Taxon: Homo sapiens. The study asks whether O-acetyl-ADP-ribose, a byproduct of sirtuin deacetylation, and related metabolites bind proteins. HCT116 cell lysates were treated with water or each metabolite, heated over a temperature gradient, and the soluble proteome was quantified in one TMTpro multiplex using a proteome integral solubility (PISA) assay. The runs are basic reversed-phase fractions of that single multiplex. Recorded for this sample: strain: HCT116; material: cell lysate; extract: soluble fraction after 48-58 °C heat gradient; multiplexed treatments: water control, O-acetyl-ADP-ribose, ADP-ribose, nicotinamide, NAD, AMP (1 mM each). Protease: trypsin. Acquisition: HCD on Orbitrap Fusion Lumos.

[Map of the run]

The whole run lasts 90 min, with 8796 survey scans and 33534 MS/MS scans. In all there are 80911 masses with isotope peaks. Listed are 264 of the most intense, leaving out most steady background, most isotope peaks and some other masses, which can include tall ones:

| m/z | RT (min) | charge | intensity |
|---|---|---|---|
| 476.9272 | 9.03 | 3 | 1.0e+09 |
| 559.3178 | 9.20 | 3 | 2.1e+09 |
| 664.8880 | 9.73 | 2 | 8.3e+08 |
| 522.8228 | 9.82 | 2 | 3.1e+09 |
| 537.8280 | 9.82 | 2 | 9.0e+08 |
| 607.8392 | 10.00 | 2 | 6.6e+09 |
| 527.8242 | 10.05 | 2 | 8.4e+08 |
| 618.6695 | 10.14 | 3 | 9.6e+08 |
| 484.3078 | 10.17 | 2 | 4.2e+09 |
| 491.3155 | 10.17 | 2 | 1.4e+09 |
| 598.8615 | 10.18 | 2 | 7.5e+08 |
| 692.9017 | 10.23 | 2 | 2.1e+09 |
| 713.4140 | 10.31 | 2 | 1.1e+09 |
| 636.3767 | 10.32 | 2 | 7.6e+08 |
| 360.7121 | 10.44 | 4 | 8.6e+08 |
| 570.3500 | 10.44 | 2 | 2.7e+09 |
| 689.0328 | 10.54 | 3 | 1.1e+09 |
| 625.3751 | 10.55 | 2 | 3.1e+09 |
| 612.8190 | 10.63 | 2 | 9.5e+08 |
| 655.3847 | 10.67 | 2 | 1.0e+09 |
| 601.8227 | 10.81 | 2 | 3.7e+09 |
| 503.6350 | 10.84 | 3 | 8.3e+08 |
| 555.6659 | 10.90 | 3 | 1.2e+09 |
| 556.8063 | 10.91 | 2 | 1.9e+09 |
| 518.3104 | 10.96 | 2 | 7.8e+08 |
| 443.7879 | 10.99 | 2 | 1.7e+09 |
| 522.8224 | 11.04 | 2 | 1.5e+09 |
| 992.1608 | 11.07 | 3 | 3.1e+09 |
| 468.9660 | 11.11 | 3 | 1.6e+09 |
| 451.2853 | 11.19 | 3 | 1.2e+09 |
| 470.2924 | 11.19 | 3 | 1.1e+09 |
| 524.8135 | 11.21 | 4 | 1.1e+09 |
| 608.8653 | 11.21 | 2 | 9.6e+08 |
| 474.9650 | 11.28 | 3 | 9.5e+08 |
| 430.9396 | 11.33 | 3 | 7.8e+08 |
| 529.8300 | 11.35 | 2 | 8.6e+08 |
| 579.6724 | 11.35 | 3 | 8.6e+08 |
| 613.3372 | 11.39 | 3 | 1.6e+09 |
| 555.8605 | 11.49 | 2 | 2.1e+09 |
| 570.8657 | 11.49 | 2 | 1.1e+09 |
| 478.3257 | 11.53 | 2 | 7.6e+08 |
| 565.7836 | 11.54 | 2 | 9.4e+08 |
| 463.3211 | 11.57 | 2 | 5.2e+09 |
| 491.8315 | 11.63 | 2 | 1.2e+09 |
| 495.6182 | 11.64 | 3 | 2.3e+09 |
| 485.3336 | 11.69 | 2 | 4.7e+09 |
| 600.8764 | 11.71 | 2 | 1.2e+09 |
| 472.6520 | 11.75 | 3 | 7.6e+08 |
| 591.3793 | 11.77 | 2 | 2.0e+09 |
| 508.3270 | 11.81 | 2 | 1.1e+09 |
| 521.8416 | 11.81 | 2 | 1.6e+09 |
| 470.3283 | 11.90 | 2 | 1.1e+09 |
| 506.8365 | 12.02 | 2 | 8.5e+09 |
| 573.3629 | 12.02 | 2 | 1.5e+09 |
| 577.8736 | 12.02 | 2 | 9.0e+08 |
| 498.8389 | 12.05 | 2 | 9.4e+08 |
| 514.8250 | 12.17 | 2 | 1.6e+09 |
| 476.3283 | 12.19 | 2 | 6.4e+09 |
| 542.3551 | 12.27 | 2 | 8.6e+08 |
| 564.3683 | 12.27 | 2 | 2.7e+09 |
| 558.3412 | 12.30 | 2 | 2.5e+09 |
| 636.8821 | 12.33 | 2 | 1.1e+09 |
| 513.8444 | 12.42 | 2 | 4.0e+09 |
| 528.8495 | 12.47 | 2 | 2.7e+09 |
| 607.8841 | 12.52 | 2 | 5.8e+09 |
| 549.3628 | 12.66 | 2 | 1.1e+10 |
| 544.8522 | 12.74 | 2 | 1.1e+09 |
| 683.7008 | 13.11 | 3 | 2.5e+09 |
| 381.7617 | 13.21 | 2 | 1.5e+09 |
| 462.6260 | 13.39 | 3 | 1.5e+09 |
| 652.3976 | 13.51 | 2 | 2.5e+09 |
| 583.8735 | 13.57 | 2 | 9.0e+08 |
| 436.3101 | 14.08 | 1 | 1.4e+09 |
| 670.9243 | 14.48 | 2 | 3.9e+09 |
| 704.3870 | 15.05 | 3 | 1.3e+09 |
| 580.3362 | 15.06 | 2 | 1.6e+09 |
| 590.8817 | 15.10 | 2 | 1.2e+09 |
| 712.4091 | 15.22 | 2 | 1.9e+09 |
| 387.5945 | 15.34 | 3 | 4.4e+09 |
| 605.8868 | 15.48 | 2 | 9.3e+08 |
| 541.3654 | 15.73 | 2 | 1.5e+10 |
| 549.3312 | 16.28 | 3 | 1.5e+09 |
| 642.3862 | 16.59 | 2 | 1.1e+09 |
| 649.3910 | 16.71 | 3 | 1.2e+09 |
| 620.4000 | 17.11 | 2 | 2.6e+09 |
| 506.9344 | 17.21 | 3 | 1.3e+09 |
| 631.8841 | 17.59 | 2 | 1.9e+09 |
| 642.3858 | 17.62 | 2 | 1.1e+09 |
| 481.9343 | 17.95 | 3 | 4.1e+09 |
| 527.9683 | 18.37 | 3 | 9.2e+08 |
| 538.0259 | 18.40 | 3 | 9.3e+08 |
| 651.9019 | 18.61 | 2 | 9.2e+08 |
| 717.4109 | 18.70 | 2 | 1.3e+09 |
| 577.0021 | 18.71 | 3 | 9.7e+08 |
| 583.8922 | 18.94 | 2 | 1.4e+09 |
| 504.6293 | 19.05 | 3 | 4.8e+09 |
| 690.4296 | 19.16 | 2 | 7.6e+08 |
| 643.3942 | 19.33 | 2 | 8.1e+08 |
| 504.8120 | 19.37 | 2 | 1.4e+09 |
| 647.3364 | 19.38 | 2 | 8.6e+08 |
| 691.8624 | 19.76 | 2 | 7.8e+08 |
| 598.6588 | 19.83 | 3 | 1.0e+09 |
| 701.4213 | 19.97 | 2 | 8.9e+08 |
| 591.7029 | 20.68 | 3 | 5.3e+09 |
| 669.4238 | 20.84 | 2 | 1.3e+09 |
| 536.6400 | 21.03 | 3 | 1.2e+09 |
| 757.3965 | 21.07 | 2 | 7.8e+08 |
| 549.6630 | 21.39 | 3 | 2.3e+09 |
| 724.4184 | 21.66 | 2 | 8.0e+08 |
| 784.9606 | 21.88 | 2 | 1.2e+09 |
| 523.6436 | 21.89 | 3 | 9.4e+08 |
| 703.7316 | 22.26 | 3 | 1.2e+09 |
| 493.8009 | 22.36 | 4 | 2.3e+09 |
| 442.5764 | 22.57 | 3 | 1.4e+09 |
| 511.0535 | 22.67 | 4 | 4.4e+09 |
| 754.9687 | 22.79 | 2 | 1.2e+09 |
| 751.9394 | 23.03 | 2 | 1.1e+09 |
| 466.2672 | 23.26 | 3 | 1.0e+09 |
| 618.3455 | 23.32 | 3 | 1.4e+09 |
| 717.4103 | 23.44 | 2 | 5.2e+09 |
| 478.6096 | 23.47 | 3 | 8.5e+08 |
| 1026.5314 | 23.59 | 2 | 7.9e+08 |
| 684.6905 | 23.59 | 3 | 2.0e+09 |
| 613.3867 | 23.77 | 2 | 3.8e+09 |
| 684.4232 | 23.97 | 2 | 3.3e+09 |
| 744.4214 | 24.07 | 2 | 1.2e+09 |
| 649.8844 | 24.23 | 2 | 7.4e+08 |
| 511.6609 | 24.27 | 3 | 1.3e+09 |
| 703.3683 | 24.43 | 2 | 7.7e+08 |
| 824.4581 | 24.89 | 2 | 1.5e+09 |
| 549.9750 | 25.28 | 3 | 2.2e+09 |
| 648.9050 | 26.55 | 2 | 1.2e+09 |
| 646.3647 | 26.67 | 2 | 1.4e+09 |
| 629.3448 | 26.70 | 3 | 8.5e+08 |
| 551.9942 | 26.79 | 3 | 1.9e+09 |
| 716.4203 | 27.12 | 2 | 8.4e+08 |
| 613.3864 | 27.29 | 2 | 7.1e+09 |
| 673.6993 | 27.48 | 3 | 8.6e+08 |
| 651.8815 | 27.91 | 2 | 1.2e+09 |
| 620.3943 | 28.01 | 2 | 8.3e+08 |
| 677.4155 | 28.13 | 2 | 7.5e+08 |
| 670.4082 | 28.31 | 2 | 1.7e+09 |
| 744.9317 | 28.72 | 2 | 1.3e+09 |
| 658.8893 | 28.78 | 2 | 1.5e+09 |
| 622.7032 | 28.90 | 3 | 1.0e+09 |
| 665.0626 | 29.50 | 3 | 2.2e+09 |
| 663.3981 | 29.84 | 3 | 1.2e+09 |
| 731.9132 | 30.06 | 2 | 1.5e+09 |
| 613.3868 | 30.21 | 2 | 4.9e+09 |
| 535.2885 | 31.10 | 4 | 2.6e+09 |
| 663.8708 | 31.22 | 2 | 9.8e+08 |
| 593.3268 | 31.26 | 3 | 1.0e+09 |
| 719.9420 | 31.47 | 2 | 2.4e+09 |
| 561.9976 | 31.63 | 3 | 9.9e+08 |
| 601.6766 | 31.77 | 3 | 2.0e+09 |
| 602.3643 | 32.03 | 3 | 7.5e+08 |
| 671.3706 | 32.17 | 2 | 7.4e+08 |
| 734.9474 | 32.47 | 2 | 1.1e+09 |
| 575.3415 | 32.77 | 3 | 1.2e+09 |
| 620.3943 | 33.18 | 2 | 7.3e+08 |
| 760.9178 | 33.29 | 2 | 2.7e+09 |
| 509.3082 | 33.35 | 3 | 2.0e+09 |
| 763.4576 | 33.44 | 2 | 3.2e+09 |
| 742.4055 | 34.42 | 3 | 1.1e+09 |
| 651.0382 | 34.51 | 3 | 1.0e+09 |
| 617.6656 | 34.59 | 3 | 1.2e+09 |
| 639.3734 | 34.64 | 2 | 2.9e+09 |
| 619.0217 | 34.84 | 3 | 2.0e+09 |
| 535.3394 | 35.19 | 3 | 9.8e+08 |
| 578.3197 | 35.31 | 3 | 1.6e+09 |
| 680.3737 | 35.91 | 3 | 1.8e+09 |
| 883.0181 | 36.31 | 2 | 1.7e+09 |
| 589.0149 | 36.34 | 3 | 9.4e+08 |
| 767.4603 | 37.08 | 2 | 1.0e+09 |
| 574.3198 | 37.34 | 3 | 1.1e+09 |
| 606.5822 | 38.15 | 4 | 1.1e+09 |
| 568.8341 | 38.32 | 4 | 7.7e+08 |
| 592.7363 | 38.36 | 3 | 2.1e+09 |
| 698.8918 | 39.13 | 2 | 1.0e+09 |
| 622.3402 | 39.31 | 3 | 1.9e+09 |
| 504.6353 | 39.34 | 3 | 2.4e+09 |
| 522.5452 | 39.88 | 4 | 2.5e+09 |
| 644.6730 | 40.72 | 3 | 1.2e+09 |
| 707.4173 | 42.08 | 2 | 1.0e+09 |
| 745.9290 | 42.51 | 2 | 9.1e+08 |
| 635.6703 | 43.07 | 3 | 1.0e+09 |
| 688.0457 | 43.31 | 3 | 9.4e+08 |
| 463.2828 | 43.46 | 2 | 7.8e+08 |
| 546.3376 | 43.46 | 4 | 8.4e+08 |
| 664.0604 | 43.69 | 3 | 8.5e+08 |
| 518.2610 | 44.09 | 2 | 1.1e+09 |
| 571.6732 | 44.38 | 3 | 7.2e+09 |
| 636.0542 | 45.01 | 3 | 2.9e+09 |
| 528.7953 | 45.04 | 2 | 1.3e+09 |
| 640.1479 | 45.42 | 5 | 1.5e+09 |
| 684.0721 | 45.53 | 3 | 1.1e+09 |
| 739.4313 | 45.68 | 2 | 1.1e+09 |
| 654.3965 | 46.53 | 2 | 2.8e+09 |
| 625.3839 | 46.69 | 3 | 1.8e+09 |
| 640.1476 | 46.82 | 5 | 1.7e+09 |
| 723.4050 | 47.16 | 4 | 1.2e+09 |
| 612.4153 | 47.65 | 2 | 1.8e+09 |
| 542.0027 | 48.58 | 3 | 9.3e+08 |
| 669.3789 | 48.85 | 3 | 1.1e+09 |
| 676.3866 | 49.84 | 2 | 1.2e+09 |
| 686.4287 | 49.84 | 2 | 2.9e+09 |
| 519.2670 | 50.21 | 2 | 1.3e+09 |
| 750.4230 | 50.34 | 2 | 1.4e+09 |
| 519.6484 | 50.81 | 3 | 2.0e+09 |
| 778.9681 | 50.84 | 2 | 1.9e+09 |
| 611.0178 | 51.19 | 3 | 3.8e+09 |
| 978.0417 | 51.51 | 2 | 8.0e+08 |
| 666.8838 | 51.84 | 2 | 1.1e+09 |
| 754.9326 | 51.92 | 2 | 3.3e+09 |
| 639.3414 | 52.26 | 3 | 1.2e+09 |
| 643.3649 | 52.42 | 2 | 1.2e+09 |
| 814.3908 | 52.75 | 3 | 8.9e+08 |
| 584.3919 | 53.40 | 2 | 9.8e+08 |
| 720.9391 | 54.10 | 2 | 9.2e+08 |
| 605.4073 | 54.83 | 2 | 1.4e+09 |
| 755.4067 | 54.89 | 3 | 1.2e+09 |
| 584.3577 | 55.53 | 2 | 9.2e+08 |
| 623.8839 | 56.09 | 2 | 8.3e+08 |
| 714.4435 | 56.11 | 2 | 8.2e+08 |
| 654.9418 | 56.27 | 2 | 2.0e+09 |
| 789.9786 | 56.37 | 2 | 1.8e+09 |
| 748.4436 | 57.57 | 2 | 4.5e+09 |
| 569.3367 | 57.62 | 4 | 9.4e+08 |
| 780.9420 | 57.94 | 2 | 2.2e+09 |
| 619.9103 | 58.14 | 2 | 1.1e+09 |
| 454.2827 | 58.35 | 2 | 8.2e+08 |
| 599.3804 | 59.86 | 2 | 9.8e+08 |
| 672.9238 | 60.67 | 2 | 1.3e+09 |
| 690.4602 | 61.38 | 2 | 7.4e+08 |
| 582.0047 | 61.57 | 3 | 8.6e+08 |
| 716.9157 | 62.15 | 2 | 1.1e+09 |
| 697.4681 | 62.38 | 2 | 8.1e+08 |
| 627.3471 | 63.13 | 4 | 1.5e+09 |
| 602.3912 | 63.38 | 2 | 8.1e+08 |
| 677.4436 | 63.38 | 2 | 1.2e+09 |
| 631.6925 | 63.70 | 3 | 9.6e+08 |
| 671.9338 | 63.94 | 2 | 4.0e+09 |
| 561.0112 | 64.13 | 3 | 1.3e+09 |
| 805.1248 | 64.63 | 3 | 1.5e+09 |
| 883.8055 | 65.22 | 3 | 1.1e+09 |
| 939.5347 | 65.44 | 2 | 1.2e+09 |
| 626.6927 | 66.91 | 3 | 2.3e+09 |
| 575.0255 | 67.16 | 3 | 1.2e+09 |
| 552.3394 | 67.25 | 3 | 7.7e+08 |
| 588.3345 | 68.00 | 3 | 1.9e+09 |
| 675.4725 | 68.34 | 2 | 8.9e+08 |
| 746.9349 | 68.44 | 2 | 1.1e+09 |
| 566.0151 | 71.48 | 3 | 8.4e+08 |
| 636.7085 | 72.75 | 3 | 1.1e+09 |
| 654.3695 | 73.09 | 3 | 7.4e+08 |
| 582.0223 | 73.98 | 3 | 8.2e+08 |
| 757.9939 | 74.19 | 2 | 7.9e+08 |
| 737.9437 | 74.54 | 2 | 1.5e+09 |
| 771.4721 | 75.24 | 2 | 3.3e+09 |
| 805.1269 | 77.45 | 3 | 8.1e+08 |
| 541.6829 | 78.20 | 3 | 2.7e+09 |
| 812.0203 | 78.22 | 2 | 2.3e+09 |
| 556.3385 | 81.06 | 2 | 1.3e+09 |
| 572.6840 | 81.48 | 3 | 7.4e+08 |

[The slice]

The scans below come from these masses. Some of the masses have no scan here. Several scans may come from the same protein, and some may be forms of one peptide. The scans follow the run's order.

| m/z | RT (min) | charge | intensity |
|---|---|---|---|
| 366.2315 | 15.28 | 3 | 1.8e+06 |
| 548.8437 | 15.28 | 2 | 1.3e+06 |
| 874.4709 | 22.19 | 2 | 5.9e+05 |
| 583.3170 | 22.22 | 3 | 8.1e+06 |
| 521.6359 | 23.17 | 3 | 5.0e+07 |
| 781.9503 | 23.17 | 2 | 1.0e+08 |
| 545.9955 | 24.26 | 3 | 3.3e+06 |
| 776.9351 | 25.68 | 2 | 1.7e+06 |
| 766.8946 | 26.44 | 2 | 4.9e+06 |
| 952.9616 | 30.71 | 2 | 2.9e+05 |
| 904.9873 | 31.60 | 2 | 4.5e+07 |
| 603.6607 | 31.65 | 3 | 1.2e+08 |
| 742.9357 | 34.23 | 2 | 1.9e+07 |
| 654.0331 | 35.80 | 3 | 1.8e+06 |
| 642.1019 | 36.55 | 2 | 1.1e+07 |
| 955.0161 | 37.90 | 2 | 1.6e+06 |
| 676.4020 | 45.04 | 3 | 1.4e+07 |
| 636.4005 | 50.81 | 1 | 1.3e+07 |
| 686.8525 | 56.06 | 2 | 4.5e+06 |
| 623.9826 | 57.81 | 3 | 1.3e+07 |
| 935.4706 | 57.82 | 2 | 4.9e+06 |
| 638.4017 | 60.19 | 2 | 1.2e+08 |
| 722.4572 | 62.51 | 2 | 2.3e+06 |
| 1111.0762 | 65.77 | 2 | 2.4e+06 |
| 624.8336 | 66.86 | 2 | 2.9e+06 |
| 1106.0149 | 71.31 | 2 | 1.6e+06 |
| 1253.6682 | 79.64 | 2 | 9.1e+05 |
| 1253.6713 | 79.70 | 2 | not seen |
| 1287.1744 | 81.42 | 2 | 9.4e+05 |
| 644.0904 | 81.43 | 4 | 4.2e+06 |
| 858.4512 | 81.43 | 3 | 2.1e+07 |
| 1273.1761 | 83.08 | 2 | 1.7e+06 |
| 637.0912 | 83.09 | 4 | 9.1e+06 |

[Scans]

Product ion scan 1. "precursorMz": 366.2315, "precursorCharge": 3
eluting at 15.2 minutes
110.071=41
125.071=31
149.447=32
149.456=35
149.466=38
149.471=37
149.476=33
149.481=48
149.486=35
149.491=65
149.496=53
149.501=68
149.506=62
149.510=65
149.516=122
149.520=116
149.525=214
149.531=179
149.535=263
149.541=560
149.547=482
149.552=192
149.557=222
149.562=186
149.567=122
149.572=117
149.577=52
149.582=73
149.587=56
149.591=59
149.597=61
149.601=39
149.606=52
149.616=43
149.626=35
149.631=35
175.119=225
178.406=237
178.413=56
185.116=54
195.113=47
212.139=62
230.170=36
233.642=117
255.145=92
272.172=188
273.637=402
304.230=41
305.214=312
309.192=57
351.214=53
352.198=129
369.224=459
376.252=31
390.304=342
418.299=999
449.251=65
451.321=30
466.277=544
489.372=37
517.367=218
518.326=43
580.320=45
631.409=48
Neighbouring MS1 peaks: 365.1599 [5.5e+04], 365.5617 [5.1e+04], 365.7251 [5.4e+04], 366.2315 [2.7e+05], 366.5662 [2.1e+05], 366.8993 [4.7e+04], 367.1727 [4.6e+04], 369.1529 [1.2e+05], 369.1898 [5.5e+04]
Top candidate: (+304.21)-LVNPPPR
Match confidence: 0.99
Protein: Poly(A) polymerase alpha (PAPOLA, P51003)
Peak labels: 418.299: b1; 466.277: y4; 369.224: y3; 390.304: a1; 305.214: whole tag; 175.119: y1; 517.367: b2; 272.172: y2; 352.198: y3-NH3; 233.642: y4++; 255.145: y2-NH3; 449.251: y4-NH3; 185.116: y3++; 351.214: y3-H2O; 631.409: b3; 195.113: internal PP; 580.320: y5; 489.372: a2

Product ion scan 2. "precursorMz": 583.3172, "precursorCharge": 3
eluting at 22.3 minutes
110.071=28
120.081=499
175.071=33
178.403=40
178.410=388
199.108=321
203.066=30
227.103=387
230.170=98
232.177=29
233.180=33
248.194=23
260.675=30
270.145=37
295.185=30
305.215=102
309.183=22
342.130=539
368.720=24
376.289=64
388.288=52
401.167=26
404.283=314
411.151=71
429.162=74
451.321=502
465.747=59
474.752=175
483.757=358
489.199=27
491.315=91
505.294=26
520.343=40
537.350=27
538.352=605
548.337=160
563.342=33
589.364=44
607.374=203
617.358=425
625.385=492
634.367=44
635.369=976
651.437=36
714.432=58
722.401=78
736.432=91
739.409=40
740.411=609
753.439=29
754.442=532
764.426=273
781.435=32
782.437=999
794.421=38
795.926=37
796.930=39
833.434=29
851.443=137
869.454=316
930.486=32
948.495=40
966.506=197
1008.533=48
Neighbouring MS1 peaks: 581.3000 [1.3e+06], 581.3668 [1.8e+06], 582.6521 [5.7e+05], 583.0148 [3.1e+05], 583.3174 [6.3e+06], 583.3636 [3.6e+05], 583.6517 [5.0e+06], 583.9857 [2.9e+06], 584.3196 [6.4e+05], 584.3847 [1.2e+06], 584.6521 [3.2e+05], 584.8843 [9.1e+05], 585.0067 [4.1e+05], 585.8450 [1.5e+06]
Top candidate: (+304.21)-VSGSFPEDSSK(+304.21)
Match confidence: 0.99
Protein: Syntaxin-7 (STX7, O15400)
Peak labels: 782.437: b5; 635.369: b4; 740.411: y4; 538.352: y2; 342.130: internal PED; 754.442: a5; 451.321: y1; 120.081: F immonium; 625.385: y3; 617.358: b4-H2O; 227.103: internal PE; 483.757: y6++; 199.108: internal PE-CO; 869.454: y5; 404.283: b1; 764.426: b5-H2O; 607.374: y3-H2O; 966.506: y6; 474.752: y6-H2O++; 548.337: b3; 851.443: y5-H2O; 305.215: whole tag; 491.315: b2; 722.401: y4-H2O; 429.162: internal PEDS; 376.289: a1; 1008.533: b7; 948.495: y6-H2O; 520.343: a3; 175.071: internal SS; 203.066: internal DS; 260.675: y2-H2O++; 489.199: internal FPED

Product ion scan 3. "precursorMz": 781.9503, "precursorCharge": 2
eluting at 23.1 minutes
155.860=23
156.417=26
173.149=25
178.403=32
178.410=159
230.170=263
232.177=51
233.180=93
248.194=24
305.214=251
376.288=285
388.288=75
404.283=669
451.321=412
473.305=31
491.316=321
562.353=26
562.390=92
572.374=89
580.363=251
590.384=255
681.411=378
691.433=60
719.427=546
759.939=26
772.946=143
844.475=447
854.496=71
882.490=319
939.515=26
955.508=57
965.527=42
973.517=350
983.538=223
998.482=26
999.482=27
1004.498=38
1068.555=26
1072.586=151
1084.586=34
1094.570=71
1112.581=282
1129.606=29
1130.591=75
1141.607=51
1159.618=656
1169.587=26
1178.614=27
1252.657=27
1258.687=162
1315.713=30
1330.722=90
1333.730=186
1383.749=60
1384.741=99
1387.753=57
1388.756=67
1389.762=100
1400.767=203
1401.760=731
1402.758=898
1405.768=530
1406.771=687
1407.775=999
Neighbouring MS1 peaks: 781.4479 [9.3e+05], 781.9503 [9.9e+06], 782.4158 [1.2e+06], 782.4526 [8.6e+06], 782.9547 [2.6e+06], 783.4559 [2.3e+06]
Top candidate: (+304.21)-VSVEYTEK(+304.21)
Match confidence: 0.99
Protein: Ribosomal RNA small subunit methyltransferase NEP1 (EMG1, Q92979)
Peak labels: 404.283: b1; 1159.618: y7; 719.427: b4; 844.475: y4; 451.321: y1; 681.411: y3; 973.517: y5; 491.316: b2; 882.490: b5; 376.288: a1; 1112.581: b7; 590.384: b3; 305.214: whole tag; 580.363: y2; 983.538: b6; 1072.586: y6; 772.946: precursor-H2O++; 562.390: a3; 572.374: b3-H2O; 1094.570: b7-H2O; 854.496: a5; 691.433: a4; 955.508: y5-H2O; 1141.607: y7-H2O; 965.527: b6-H2O; 1084.586: a7; 473.305: b2-H2O; 562.353: y2-H2O

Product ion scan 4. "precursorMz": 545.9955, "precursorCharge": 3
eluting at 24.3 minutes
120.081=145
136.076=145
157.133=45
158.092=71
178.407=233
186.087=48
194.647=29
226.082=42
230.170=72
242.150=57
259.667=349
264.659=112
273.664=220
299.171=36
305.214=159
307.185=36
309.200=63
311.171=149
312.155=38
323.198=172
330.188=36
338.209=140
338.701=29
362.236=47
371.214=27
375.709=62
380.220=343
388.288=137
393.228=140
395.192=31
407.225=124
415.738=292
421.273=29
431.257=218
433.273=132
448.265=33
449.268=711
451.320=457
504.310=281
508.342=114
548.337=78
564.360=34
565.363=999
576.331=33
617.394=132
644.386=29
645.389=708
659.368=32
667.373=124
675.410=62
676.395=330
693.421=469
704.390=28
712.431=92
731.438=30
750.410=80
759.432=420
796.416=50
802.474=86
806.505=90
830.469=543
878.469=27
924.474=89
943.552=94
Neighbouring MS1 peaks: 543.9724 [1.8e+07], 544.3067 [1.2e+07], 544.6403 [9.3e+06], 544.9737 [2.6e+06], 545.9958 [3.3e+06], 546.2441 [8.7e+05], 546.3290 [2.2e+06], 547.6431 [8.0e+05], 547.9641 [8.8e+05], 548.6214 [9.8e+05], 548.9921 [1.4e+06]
Top candidate: (+304.21)-GSPVNALQNK(+304.21)
Match confidence: 0.99
Protein: THO complex subunit 2 (THOC2, Q8NI27)
Peak labels: 565.363: y2; 449.268: b2; 645.389: b4; 830.469: b6; 693.421: y3; 451.320: y1; 759.432: b5; 676.395: y3-NH3; 431.257: b2-H2O; 305.214: whole tag; 311.171: internal PVN; 617.394: a4; 943.552: b7; 806.505: y4; 802.474: a6; 548.337: y2-NH3; 158.092: internal NA-CO; 675.410: y3-H2O; 242.150: internal LQ; 186.087: internal NA; 362.236: b1; 299.171: internal NAL; 731.438: a5; 421.273: a2; 338.701: y3-NH3++

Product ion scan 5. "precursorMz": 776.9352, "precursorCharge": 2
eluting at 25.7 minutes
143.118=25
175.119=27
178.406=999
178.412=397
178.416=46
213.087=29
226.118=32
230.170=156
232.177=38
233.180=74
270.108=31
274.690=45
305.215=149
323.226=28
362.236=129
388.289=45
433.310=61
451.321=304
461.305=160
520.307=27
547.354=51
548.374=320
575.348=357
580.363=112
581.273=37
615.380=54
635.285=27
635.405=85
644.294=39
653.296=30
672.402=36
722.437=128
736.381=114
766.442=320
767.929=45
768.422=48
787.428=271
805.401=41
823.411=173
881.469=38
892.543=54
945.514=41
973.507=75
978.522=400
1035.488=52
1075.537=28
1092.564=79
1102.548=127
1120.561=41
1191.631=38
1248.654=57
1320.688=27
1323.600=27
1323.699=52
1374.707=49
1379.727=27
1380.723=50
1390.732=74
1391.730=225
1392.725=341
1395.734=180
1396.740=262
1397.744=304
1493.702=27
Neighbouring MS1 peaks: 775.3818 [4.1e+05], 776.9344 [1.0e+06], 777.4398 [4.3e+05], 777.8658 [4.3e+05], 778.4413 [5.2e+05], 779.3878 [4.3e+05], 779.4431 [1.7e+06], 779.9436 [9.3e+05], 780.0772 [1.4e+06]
Top candidate: (+304.21)-GVNPDWEK(+304.21)
Match confidence: 0.99
Protein: Mini-chromosome maintenance complex-binding protein (MCMBP, Q9BTE3)
Peak labels: 978.522: y5; 575.348: b3; 766.442: y3; 451.321: y1; 787.428: b5; 461.305: b2; 305.215: whole tag; 362.236: b1; 1102.548: b7; 580.363: y2; 1092.564: y6; 973.507: b6; 433.310: a2; 547.354: a3; 768.422: precursor-NH3++; 767.929: precursor-H2O++; 945.514: a6; 1191.631: y7; 881.469: y4; 672.402: b4; 1075.537: y6-NH3

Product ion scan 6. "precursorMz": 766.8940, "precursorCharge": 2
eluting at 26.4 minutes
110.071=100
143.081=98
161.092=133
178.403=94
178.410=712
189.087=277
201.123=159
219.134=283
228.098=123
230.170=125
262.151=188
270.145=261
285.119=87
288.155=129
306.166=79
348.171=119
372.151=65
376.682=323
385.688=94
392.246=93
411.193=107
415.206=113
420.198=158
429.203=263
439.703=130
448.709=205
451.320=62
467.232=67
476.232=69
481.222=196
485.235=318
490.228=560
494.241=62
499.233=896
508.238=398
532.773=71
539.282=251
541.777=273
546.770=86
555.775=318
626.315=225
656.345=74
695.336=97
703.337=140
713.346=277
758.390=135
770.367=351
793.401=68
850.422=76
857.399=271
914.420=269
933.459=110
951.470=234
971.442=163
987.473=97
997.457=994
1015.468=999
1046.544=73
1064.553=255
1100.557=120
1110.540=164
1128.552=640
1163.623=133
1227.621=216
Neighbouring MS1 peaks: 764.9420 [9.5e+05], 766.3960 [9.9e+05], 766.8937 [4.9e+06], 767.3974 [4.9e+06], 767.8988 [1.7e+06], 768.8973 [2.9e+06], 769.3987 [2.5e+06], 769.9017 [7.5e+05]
Top candidate: (+304.21)-SM(+15.99)SSGSGTLVSTV
Match confidence: 0.99
Protein: Isoform 4 of BAR/IMD domain-containing adapter protein 2 (BAIAP2, Q9UQB8-4) (or a close relative)
Peak labels: 1015.468: b8; 997.457: b8-H2O; 1128.552: b9; 770.367: b5; 219.134: y2; 713.346: b4; 857.399: b6; 914.420: b7; 1064.553: b9-CH4SO; 539.282: b2; 951.470: b8-CH4SO; 626.315: b3; 1227.621: b10; 1110.540: b9-H2O; 201.123: y2-H2O; 1163.623: b10-CH4SO; 288.155: y3-H2O; 1100.557: a9; 987.473: a8; 695.336: b4-H2O; 392.246: b1; 306.166: y3; 850.422: b7-CH4SO; 793.401: b6-CH4SO

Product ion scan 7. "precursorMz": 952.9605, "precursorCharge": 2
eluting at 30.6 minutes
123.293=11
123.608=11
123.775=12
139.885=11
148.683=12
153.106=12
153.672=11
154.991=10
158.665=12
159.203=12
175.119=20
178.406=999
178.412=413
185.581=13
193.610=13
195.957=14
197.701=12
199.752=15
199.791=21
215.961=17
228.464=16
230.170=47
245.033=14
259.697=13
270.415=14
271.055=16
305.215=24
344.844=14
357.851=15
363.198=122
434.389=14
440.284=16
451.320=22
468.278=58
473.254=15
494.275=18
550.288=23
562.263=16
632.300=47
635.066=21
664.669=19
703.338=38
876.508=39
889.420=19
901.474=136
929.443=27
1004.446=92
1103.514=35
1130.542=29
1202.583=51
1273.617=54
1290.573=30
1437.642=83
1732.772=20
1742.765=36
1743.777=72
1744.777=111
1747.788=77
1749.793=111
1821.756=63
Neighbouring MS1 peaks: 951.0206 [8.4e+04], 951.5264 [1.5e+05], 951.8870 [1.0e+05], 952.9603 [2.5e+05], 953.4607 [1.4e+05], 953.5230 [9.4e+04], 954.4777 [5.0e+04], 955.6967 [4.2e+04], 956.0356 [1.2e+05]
Top candidate: (+304.21)-YFC(+57.02)NDVVAPGDSTR
Match confidence: 0.99
Protein: Ubiquitin-like modifier-activating enzyme ATG7 (ATG7, O95352)
Peak labels: 901.474: y9; 363.198: y3; 1004.446: b5; 1437.642: y13; 468.278: b1; 1273.617: b8; 1202.583: b7; 632.300: y6; 703.338: y7; 1103.514: b6; 1290.573: y12; 1130.542: y11; 305.215: whole tag; 175.119: y1; 889.420: b4; 440.284: a1

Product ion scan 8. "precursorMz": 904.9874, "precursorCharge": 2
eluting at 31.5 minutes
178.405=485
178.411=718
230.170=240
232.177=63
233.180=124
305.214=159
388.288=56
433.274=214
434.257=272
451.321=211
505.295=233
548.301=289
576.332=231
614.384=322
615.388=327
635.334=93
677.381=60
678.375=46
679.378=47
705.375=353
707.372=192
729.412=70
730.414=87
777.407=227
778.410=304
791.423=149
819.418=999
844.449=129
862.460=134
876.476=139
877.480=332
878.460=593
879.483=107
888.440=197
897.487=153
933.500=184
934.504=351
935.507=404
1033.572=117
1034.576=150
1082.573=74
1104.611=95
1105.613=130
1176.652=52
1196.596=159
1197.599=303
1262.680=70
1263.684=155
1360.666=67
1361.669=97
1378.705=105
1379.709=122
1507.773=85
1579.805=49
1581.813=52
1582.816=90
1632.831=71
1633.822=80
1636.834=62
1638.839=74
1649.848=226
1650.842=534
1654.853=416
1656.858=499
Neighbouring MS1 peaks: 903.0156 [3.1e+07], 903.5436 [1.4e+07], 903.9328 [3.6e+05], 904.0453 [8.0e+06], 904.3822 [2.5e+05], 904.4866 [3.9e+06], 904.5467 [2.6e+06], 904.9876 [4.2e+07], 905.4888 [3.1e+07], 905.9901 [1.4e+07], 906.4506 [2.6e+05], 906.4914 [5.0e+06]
Top candidate: (+304.21)-QDSAAVGFDYK(+304.21)
Match confidence: 0.90
Protein: Src substrate cortactin (CTTN, Q14247)
Peak labels: 614.384: y2; 548.301: b2; 777.407: b5; 433.274: b1; 451.321: y1; 933.500: b7; 305.214: whole tag; 876.476: b6; 635.334: b3; 729.412: y3

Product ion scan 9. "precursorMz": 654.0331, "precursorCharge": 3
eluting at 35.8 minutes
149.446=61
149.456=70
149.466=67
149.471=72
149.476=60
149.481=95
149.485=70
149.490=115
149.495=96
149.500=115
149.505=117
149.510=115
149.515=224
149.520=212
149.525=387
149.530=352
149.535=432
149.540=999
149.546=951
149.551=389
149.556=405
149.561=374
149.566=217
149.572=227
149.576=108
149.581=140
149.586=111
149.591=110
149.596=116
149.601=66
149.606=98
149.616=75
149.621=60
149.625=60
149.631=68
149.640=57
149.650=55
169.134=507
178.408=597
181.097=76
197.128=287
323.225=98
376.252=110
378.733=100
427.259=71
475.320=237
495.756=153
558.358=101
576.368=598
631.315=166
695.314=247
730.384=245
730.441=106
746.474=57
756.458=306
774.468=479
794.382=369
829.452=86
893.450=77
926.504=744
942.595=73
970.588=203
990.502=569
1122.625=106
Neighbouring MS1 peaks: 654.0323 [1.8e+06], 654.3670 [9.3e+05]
Top candidate: (+304.21)-AVTPTPVPVVGSQM(+15.99)TR
Match confidence: 0.99
Protein: Splicing factor U2AF 65 kDa subunit (U2AF2, P26368)
Peak labels: 926.504: y9-CH4SO; 576.368: b3; 990.502: y9; 774.468: b5; 794.382: y7; 756.458: b5-H2O; 695.314: y6; 730.384: y7-CH4SO; 475.320: b2; 970.588: b7; 631.315: y6-CH4SO; 495.756: y9++; 376.252: b1; 1122.625: y11-CH4SO; 558.358: b3-H2O; 829.452: y8-CH4SO; 893.450: y8; 942.595: a7; 746.474: a5

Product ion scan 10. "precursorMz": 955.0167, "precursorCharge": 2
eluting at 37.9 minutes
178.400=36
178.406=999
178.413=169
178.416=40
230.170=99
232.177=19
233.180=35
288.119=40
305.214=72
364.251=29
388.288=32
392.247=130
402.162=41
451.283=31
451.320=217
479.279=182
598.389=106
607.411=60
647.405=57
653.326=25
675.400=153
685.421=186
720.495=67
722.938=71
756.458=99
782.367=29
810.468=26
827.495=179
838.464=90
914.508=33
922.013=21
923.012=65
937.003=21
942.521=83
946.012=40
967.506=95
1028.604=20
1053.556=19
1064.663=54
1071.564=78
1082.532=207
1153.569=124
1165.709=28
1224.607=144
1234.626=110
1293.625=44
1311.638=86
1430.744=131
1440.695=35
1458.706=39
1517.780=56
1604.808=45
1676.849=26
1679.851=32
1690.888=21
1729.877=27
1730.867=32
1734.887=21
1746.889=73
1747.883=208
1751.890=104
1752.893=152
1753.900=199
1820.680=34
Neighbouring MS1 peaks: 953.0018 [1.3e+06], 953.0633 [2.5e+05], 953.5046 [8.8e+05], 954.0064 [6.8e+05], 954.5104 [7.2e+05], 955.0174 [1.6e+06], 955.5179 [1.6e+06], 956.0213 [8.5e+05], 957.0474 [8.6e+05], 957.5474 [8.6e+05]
Top candidate: (+304.21)-SSPVYEDAASFK(+304.21)
Match confidence: 0.99
Protein: Src substrate cortactin (CTTN, Q14247)
Peak labels: 451.320: y1; 1082.532: b7; 685.421: y3; 479.279: b2; 827.495: y5; 675.400: b4; 1224.607: b9; 1430.744: y10; 392.247: b1; 1153.569: b8; 1234.626: y8; 598.389: y2; 756.458: y4; 967.506: b6; 838.464: b5; 1311.638: b10; 942.521: y6; 1071.564: y7; 305.214: whole tag; 647.405: a4; 1517.780: y11; 1293.625: b10-H2O; 946.012: precursor-H2O++; 1458.706: b11; 1440.695: b11-H2O; 451.283: a2; 364.251: a1; 810.468: y5-NH3; 1053.556: y7-H2O

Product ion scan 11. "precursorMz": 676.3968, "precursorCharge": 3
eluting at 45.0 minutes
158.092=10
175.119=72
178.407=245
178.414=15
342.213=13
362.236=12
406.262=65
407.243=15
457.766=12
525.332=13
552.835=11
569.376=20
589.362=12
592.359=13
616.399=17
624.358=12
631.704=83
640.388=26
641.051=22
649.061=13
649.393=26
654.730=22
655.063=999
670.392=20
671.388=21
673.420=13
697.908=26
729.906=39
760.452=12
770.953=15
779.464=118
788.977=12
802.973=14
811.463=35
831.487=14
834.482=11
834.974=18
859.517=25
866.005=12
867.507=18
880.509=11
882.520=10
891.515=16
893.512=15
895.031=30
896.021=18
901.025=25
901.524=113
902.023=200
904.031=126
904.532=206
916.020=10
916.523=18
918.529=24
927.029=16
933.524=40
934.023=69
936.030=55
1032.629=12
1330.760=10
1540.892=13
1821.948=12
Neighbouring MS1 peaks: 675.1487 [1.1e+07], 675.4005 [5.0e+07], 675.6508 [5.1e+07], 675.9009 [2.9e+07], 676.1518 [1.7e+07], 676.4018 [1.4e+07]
Top candidate: (+304.21)-TPLGSAM(+15.99)LRPNPILAR
Match confidence: 0.90
Protein: NF-kappa-B inhibitor beta (NFKBIB, Q15653)
Peak labels: 655.063: precursor-CH4SO+++; 779.464: y15-CH4SO++; 175.119: y1; 406.262: b1; 729.906: b11++; 811.463: y15++; 918.529: b15-NH3++; 670.392: precursor-H2O+++; 569.376: y5; 834.974: b13++; 616.399: b3; 891.515: b14++; 927.029: b15++; 831.487: b6; 342.213: y6++; 525.332: y9++; 673.420: b4; 1032.629: y9-NH3; 760.452: b5; 624.358: b9++; 158.092: y1-NH3

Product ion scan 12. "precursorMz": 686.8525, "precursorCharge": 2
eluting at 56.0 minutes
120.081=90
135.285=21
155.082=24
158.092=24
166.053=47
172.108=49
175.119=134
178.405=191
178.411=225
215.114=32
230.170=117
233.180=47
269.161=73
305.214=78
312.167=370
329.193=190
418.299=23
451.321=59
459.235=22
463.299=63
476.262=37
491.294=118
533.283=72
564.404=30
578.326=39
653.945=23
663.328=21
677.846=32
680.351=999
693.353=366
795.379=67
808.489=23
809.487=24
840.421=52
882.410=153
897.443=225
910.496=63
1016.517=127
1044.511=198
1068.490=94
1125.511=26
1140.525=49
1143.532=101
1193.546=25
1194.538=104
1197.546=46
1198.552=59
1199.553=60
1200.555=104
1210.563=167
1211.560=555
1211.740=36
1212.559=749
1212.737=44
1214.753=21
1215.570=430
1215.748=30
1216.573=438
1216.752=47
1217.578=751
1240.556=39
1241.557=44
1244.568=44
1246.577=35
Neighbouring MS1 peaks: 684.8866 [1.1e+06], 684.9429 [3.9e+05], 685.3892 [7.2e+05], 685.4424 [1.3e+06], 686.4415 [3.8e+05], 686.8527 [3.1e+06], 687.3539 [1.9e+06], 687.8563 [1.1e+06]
Top candidate: (+304.21)-WSDFGFPGR
Match confidence: 0.99
Protein: HSPB1-associated protein 1 (HSPBAP1, Q96EW2)
Peak labels: 680.351: y6; 312.167: y3-NH3; 693.353: b3; 897.443: b5; 1044.511: b6; 329.193: y3; 882.410: y8; 175.119: y1; 1016.517: a6; 491.294: b1; 120.081: F immonium; 305.214: whole tag; 533.283: y5; 795.379: y7; 463.299: a1; 840.421: b4; 578.326: b2; 476.262: y4; 215.114: y2-NH3; 677.846: precursor-H2O++; 158.092: y1-NH3; 459.235: y4-NH3; 663.328: y6-NH3

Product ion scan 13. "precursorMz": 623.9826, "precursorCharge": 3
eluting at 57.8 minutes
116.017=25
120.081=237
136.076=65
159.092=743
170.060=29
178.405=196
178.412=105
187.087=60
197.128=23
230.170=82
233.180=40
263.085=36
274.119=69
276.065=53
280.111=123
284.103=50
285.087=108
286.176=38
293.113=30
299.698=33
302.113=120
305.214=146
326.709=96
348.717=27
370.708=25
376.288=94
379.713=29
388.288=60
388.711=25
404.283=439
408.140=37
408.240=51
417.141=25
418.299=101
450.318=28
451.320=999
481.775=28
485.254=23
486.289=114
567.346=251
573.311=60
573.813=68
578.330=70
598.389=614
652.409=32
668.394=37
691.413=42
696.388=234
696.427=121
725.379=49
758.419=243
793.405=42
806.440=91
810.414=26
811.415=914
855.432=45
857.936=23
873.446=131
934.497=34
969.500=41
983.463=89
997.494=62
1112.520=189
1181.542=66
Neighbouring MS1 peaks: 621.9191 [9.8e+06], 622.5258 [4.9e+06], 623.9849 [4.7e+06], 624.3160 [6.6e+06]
Top candidate: (+304.21)-VYEDWDC(+57.02)FK(+304.21)
Match confidence: 0.99
Protein: Mini-chromosome maintenance complex-binding protein (MCMBP, Q9BTE3)
Peak labels: 451.320: y1; 811.415: b4; 159.092: W immonium; 598.389: y2; 404.283: b1; 567.346: b2; 758.419: y3; 120.081: F immonium; 696.388: b3; 1112.520: b6; 305.214: whole tag; 873.446: y4; 302.113: internal DW; 376.288: a1; 274.119: internal DW-CO; 136.076: Y immonium; 997.494: b5; 276.065: internal DC(+57.02); 855.432: y4-H2O; 793.405: b4-H2O; 969.500: a5; 408.140: internal YED; 668.394: a3; 299.698: y2++; 293.113: internal YE; 379.713: y3++; 417.141: internal DWD

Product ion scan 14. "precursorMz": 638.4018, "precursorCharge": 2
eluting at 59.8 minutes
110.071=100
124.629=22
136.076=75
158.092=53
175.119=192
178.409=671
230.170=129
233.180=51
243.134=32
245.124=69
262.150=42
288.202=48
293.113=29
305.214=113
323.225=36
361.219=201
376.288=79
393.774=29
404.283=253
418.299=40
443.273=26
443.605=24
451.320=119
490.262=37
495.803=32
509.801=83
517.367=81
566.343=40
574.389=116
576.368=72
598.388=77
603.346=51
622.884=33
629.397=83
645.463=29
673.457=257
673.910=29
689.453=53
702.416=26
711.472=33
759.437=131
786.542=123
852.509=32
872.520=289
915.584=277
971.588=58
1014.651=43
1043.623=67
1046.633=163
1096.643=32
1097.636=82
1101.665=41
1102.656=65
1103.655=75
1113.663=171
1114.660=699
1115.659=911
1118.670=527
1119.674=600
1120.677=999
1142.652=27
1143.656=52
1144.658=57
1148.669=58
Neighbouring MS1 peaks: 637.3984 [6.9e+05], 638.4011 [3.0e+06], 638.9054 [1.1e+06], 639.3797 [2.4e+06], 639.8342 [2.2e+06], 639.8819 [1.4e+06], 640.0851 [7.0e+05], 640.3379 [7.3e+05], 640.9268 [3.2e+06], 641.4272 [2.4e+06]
Top candidate: (+304.21)-VLGVLEVSR
Match confidence: 0.99
Protein: Integrin-linked kinase-associated serine/threonine phosphatase 2C (ILKAP, Q9H0C8)
Peak labels: 872.520: y8; 915.584: b6; 673.457: b4; 404.283: b1; 361.219: y3; 175.119: y1; 759.437: y7; 786.542: b5; 574.389: b3; 305.214: whole tag; 629.397: precursor-H2O++; 517.367: b2; 376.288: a1; 245.124: y2-NH3; 158.092: y1-NH3; 603.346: y5; 1014.651: b7; 262.150: y2; 490.262: y4; 645.463: a4; 702.416: y6

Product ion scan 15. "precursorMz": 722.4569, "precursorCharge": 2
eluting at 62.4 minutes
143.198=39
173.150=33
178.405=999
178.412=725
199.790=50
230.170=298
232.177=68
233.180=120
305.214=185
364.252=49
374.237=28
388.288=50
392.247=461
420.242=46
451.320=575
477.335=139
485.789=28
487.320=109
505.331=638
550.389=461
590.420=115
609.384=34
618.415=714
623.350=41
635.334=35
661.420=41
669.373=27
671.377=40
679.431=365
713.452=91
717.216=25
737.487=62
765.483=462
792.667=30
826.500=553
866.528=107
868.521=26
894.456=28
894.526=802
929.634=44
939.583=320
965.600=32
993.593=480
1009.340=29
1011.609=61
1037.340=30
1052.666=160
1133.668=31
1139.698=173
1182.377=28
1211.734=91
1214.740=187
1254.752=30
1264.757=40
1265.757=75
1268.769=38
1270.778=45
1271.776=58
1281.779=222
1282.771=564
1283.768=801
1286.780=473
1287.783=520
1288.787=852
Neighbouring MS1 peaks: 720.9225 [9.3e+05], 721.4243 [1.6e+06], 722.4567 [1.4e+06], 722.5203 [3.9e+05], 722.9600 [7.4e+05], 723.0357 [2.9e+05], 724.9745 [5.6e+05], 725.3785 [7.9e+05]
Top candidate: (+304.21)-SIIFEVK(+304.21)
Match confidence: 0.99
Protein: Ubiquitin-like modifier-activating enzyme ATG7 (ATG7, O95352)
Peak labels: 894.526: b5; 618.415: b3; 505.331: b2; 451.320: y1; 826.500: y4; 993.593: b6; 765.483: b4; 392.247: b1; 550.389: y2; 679.431: y3; 939.583: y5; 305.214: whole tag; 1052.666: y6; 477.335: a2; 590.420: a3; 487.320: b2-H2O; 866.528: a5; 713.452: precursor-H2O++; 737.487: a4; 364.252: a1; 661.420: y3-H2O; 965.600: a6

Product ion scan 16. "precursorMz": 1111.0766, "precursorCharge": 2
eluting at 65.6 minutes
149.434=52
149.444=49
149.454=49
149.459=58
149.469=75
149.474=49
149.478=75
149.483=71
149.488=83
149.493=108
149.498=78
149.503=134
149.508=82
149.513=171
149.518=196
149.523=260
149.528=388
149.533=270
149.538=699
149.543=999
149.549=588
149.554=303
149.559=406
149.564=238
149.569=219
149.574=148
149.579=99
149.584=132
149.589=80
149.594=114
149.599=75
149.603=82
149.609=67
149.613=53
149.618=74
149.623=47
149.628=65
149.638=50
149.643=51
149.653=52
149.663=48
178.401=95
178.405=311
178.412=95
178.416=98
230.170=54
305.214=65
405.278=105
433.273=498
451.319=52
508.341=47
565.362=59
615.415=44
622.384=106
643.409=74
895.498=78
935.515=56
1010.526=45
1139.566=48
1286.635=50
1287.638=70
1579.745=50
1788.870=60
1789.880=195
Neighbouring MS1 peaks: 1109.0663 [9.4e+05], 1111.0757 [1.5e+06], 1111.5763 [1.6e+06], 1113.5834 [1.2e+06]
Top candidate: (+304.21)-QPLYEFEDC(+57.02)LGGGK(+304.21)
Match confidence: 0.90
Protein: Ubiquitin-like modifier-activating enzyme ATG7 (ATG7, O95352)
Peak labels: 433.273: b1; 622.384: y4; 405.278: a1; 895.498: y6; 643.409: b3; 1287.638: y9 M+1; 305.214: whole tag; 1788.870: y13; 565.362: y3; 935.515: b5; 451.319: y1; 1286.635: y9; 1139.566: y8; 508.341: y2; 1010.526: y7; 615.415: a3

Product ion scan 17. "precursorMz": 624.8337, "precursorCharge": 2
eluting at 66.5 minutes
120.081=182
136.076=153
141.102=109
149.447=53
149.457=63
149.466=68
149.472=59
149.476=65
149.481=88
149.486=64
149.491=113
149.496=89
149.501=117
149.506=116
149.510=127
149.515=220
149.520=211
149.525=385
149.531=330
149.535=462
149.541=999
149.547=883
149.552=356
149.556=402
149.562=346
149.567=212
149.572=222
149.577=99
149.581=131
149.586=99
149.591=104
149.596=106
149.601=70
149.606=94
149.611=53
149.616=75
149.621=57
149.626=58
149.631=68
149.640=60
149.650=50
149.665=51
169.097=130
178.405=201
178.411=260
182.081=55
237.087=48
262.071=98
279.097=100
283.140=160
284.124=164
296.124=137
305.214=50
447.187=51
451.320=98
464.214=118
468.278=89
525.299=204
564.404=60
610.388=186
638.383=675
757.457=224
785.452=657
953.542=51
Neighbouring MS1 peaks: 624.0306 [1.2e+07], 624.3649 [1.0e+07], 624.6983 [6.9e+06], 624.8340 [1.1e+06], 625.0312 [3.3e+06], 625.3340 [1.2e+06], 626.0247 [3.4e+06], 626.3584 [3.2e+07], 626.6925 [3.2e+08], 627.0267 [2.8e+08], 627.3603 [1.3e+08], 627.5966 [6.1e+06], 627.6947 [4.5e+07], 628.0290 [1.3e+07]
Top candidate: (+304.21)-YGLFPANY
Match confidence: 0.99
Protein: Src substrate cortactin (CTTN, Q14247)
Peak labels: 638.383: b3; 785.452: b4; 757.457: a4; 525.299: b2; 610.388: a3; 120.081: F immonium; 283.140: internal PAN; 136.076: Y immonium; 296.124: y2; 464.214: y4; 279.097: y2-NH3; 468.278: b1; 182.081: y1; 953.542: b6; 447.187: y4-NH3; 305.214: whole tag

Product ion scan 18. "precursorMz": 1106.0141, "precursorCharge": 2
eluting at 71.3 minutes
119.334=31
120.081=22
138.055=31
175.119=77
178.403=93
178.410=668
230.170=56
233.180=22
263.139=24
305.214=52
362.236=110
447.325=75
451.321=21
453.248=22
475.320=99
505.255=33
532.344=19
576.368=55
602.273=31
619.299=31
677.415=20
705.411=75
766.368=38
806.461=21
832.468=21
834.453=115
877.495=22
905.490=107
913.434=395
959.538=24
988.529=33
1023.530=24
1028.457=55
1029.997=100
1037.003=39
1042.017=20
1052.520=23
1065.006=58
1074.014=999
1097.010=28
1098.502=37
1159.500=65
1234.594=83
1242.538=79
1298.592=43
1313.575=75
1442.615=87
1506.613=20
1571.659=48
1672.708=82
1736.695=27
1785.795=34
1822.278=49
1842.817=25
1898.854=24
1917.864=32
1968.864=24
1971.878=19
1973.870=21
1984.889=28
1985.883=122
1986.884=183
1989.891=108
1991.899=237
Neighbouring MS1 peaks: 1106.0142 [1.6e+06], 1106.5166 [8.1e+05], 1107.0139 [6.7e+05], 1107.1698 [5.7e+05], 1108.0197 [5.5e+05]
Top candidate: (+304.21)-GITEEAM(+15.99)MDFFNAQMR
Match confidence: 0.99
Protein: Splicing factor U2AF 65 kDa subunit (U2AF2, P26368)
Peak labels: 1074.014: precursor-CH4SO++; 913.434: y7; 834.453: b5; 362.236: b1; 905.490: b6; 475.320: b2; 1442.615: y12-CH4SO; 1234.594: b9-CH4SO; 1672.708: y14-CH4SO; 1242.538: y10-CH4SO; 175.119: y1; 447.325: a2; 705.411: b4; 1313.575: y11-CH4SO; 1159.500: y9; 1028.457: y8; 576.368: b3; 305.214: whole tag; 1571.659: y13-CH4SO; 1298.592: b9; 766.368: y6; 1785.795: y15-CH4SO; 505.255: y4; 988.529: b7-CH4SO; 602.273: y5-NH3; 619.299: y5; 1097.010: precursor-H2O++; 1736.695: y14; 1052.520: b7; 120.081: F immonium; 877.495: a6; 806.461: a5; 677.415: a4; 1506.613: y12

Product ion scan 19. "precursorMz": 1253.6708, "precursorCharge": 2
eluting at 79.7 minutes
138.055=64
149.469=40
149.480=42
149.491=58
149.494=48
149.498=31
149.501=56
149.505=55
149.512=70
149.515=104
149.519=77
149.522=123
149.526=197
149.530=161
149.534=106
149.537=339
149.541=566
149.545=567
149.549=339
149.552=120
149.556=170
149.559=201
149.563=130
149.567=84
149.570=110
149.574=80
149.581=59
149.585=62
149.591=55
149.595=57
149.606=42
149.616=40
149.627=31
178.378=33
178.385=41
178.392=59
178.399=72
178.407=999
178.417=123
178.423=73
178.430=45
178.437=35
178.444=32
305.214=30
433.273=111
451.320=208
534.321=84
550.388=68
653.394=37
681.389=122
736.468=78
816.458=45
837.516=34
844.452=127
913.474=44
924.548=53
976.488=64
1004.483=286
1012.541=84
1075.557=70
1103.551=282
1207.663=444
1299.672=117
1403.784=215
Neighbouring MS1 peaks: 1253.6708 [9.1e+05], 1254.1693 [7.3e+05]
Top candidate: (+304.21)-QTFYC(+57.02)VPVPGESTWVK(+304.21)
Match confidence: 0.99
Protein: Mini-chromosome maintenance complex-binding protein (MCMBP, Q9BTE3)
Peak labels: 1207.663: y8; 1004.483: b5; 1103.551: b6; 1403.784: y10; 451.320: y1; 844.452: b4; 681.389: b3; 1299.672: b8; 433.273: b1; 534.321: b2; 736.468: y3; 1075.557: a6; 550.388: y2; 976.488: a5; 924.548: y5; 816.458: a4; 913.474: y13++; 653.394: a3; 837.516: y4; 305.214: whole tag

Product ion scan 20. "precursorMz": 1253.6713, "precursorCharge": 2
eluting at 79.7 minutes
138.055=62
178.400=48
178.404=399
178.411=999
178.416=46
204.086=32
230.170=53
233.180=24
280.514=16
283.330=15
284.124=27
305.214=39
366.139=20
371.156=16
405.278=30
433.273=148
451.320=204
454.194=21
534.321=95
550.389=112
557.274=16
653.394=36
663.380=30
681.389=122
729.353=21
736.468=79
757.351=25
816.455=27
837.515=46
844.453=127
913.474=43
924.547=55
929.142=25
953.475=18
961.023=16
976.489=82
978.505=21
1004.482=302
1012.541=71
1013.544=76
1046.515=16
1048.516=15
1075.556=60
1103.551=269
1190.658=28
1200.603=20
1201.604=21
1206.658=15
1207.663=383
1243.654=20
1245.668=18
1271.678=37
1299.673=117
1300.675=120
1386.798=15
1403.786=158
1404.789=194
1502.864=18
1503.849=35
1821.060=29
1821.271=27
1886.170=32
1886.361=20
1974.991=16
The same precursor as scan 19 and at about the same time. Shared peaks include scan 19's y1, y2, y3, y4, y5, y8, y10 and y13++.
Top candidate: (+304.21)-QTFYC(+57.02)VPVPGESTWVK(+304.21)
Match confidence: 0.99
Protein: Mini-chromosome maintenance complex-binding protein (MCMBP, Q9BTE3)
Peak labels: 1207.663: y8; 1004.482: b5; 1103.551: b6; 451.320: y1; 1404.789: y10 M+1; 1403.786: y10; 433.273: b1; 844.453: b4; 681.389: b3; 1300.675: b8 M+1; 1299.673: b8; 550.389: y2; 534.321: b2; 976.489: a5; 736.468: y3; 1075.556: a6; 924.547: y5; 837.515: y4; 913.474: y13++; 305.214: whole tag; 1271.678: a8; 653.394: a3; 405.278: a1; 663.380: b3-H2O; 816.455: a4; 284.124: internal PGE; 1201.604: b7 M+1; 978.505: y14-NH3++; 1200.603: b7; 1502.864: y11; 371.156: internal PGES

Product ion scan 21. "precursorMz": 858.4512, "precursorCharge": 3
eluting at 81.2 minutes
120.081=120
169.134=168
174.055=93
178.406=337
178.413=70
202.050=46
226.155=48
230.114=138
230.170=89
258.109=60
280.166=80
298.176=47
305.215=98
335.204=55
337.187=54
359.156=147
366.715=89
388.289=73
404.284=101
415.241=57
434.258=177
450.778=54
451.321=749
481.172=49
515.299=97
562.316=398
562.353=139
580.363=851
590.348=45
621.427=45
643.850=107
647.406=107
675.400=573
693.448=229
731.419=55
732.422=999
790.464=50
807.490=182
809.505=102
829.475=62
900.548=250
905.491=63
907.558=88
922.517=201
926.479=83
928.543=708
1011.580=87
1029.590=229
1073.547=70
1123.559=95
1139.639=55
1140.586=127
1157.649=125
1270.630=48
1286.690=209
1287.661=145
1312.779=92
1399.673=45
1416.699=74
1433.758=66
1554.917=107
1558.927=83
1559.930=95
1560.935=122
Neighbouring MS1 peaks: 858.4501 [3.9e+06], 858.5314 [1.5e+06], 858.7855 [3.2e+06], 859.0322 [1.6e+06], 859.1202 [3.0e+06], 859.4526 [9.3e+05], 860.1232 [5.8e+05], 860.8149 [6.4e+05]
Top candidate: (+304.21)-EQLGPVTQEFW(+31.99)DNLEK(+304.21)
Match confidence: 0.90
Protein: Apolipoprotein A-I (APOA1, P15497, Bos taurus), a common contaminant
Peak labels: 732.422: b4; 580.363: y2; 451.321: y1; 928.543: b6; 675.400: b3; 562.316: b2; 900.548: a6; 1029.590: b7; 693.448: y3; 1286.690: b9; 922.517: y5; 807.490: y4; 434.258: b1; 359.156: internal TQE; 1287.661: y7; 562.353: y2-H2O; 230.114: internal TQ; 1140.586: y6; 1157.649: b8; 120.081: F immonium; 647.406: a3; 305.215: whole tag; 1123.559: y6-NH3; 1011.580: b7-H2O; 280.166: internal PVT-H2O; 1416.699: y8; 1433.758: b10; 905.491: y5-NH3; 829.475: b5; 258.109: internal QE; 1139.639: b8-H2O; 790.464: y4-NH3; 481.172: internal FW(+31.99)D; 1270.630: y7-NH3; 298.176: internal PVT; 1399.673: y8-NH3

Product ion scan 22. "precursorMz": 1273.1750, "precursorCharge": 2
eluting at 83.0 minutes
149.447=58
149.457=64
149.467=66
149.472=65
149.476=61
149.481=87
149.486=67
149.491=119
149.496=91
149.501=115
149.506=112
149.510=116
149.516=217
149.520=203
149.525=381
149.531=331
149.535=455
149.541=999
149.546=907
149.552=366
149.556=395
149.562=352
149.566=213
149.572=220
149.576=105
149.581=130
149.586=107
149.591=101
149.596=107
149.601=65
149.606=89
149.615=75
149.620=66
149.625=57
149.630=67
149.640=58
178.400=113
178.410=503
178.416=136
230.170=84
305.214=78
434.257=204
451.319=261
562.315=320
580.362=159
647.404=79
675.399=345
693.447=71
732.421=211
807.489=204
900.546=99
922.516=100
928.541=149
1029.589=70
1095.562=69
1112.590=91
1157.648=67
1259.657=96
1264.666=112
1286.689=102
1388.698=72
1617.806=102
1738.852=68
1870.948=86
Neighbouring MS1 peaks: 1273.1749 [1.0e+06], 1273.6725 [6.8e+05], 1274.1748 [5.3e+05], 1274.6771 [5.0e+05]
Relative to scan 21, the neutral mass is about 28.00 Da lighter. Shared peaks include that scan's b7, b8, b9, y1, y2, y3, y4 and y5. Shifted by that mass: scan 21's y6 to 1112.590, y7 to 1259.657, y8 to 1388.698.
Top candidate: (+304.21)-EQLGPVTQEFW(+3.99)DNLEK(+304.21)
Match confidence: 0.90
Protein: Apolipoprotein A-I (APOA1, P15497, Bos taurus), a common contaminant
Peak labels: 675.399: b3; 562.315: b2; 451.319: y1; 732.421: b4; 434.257: b1; 807.489: y4; 580.362: y2; 928.541: b6; 1264.666: precursor-NH3++; 1286.689: b9; 1617.806: y10; 922.516: y5; 900.546: a6; 1259.657: y7; 1112.590: y6; 1870.948: y13; 647.404: a3; 305.214: whole tag; 1388.698: y8; 693.447: y3; 1029.589: b7; 1095.562: y6-NH3; 1738.852: b12; 1157.648: b8

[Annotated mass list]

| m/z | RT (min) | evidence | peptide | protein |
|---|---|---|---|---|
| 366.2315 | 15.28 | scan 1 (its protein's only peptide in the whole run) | (+304.21)-LVNPPPR | PAPOLA (rests on one peptide) |
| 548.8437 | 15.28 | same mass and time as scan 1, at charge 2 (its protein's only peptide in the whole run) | (+304.21)-LVNPPPR | PAPOLA (rests on one peptide) |
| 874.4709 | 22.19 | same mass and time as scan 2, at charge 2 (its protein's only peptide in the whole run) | (+304.21)-VSGSFPEDSSK(+304.21) | STX7 (rests on one peptide) |
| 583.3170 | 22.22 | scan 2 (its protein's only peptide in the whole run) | (+304.21)-VSGSFPEDSSK(+304.21) | STX7 (rests on one peptide) |
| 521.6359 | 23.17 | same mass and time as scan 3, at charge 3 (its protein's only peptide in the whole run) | (+304.21)-VSVEYTEK(+304.21) | EMG1 (rests on one peptide) |
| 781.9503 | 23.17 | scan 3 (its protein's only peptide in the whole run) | (+304.21)-VSVEYTEK(+304.21) | EMG1 (rests on one peptide) |
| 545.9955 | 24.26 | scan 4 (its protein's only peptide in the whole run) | (+304.21)-GSPVNALQNK(+304.21) | THOC2 (rests on one peptide) |
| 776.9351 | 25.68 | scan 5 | (+304.21)-GVNPDWEK(+304.21) | MCMBP |
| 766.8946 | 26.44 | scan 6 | (+304.21)-SM(+15.99)SSGSGTLVSTV | BAIAP2 (or a close relative) |
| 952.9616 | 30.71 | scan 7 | (+304.21)-YFC(+57.02)NDVVAPGDSTR | ATG7 |
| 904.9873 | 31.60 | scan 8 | (+304.21)-QDSAAVGFDYK(+304.21) | CTTN |
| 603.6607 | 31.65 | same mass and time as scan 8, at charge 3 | (+304.21)-QDSAAVGFDYK(+304.21) | CTTN |
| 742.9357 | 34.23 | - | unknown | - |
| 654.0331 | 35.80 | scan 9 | (+304.21)-AVTPTPVPVVGSQM(+15.99)TR | U2AF2 |
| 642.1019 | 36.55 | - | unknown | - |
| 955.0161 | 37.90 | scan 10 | (+304.21)-SSPVYEDAASFK(+304.21) | CTTN |
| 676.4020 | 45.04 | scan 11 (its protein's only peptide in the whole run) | (+304.21)-TPLGSAM(+15.99)LRPNPILAR | NFKBIB (rests on one peptide) |
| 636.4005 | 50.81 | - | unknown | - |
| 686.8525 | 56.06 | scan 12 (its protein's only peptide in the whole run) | (+304.21)-WSDFGFPGR | HSPBAP1 (rests on one peptide) |
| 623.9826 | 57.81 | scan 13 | (+304.21)-VYEDWDC(+57.02)FK(+304.21) | MCMBP |
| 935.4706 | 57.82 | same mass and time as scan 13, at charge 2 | (+304.21)-VYEDWDC(+57.02)FK(+304.21) | MCMBP |
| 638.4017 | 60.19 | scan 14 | (+304.21)-VLGVLEVSR | ILKAP |
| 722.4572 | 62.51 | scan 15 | (+304.21)-SIIFEVK(+304.21) | ATG7 |
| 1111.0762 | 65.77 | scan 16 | (+304.21)-QPLYEFEDC(+57.02)LGGGK(+304.21) | ATG7 |
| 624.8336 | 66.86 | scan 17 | (+304.21)-YGLFPANY | CTTN |
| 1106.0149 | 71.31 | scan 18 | (+304.21)-GITEEAM(+15.99)MDFFNAQMR | U2AF2 |
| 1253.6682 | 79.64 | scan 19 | (+304.21)-QTFYC(+57.02)VPVPGESTWVK(+304.21) | MCMBP |
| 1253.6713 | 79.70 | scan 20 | (+304.21)-QTFYC(+57.02)VPVPGESTWVK(+304.21) | MCMBP |
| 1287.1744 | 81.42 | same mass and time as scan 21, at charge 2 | (+304.21)-EQLGPVTQEFW(+31.99)DNLEK(+304.21) | APOA1 of Bos taurus, a contaminant |
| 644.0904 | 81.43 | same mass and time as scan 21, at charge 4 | (+304.21)-EQLGPVTQEFW(+31.99)DNLEK(+304.21) | APOA1 of Bos taurus, a contaminant |
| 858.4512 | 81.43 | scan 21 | (+304.21)-EQLGPVTQEFW(+31.99)DNLEK(+304.21) | APOA1 of Bos taurus, a contaminant |
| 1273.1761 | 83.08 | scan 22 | (+304.21)-EQLGPVTQEFW(+3.99)DNLEK(+304.21) | APOA1 of Bos taurus, a contaminant |
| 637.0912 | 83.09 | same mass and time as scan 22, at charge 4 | (+304.21)-EQLGPVTQEFW(+3.99)DNLEK(+304.21) | APOA1 of Bos taurus, a contaminant |

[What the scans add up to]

- Scans 5, 13, 19 and 20: 3 peptides of Mini-chromosome maintenance complex-binding protein (MCMBP, Q9BTE3). These scans cover residues 23-30, 127-142 and 243-251 of its 642 residues.
- Scans 7, 15 and 16: 3 peptides of Ubiquitin-like modifier-activating enzyme ATG7 (ATG7, O95352). These scans cover residues 282-288, 398-411 and 551-564 of its 703 residues.
- Scans 8, 10 and 17: 3 peptides of Src substrate cortactin (CTTN, Q14247). These scans cover residues 280-290, 417-428 and 538-545 of its 550 residues.
- Scans 9 and 18: 2 peptides of Splicing factor U2AF 65 kDa subunit (U2AF2, P26368). These scans cover residues 131-146 and 159-174 of its 475 residues.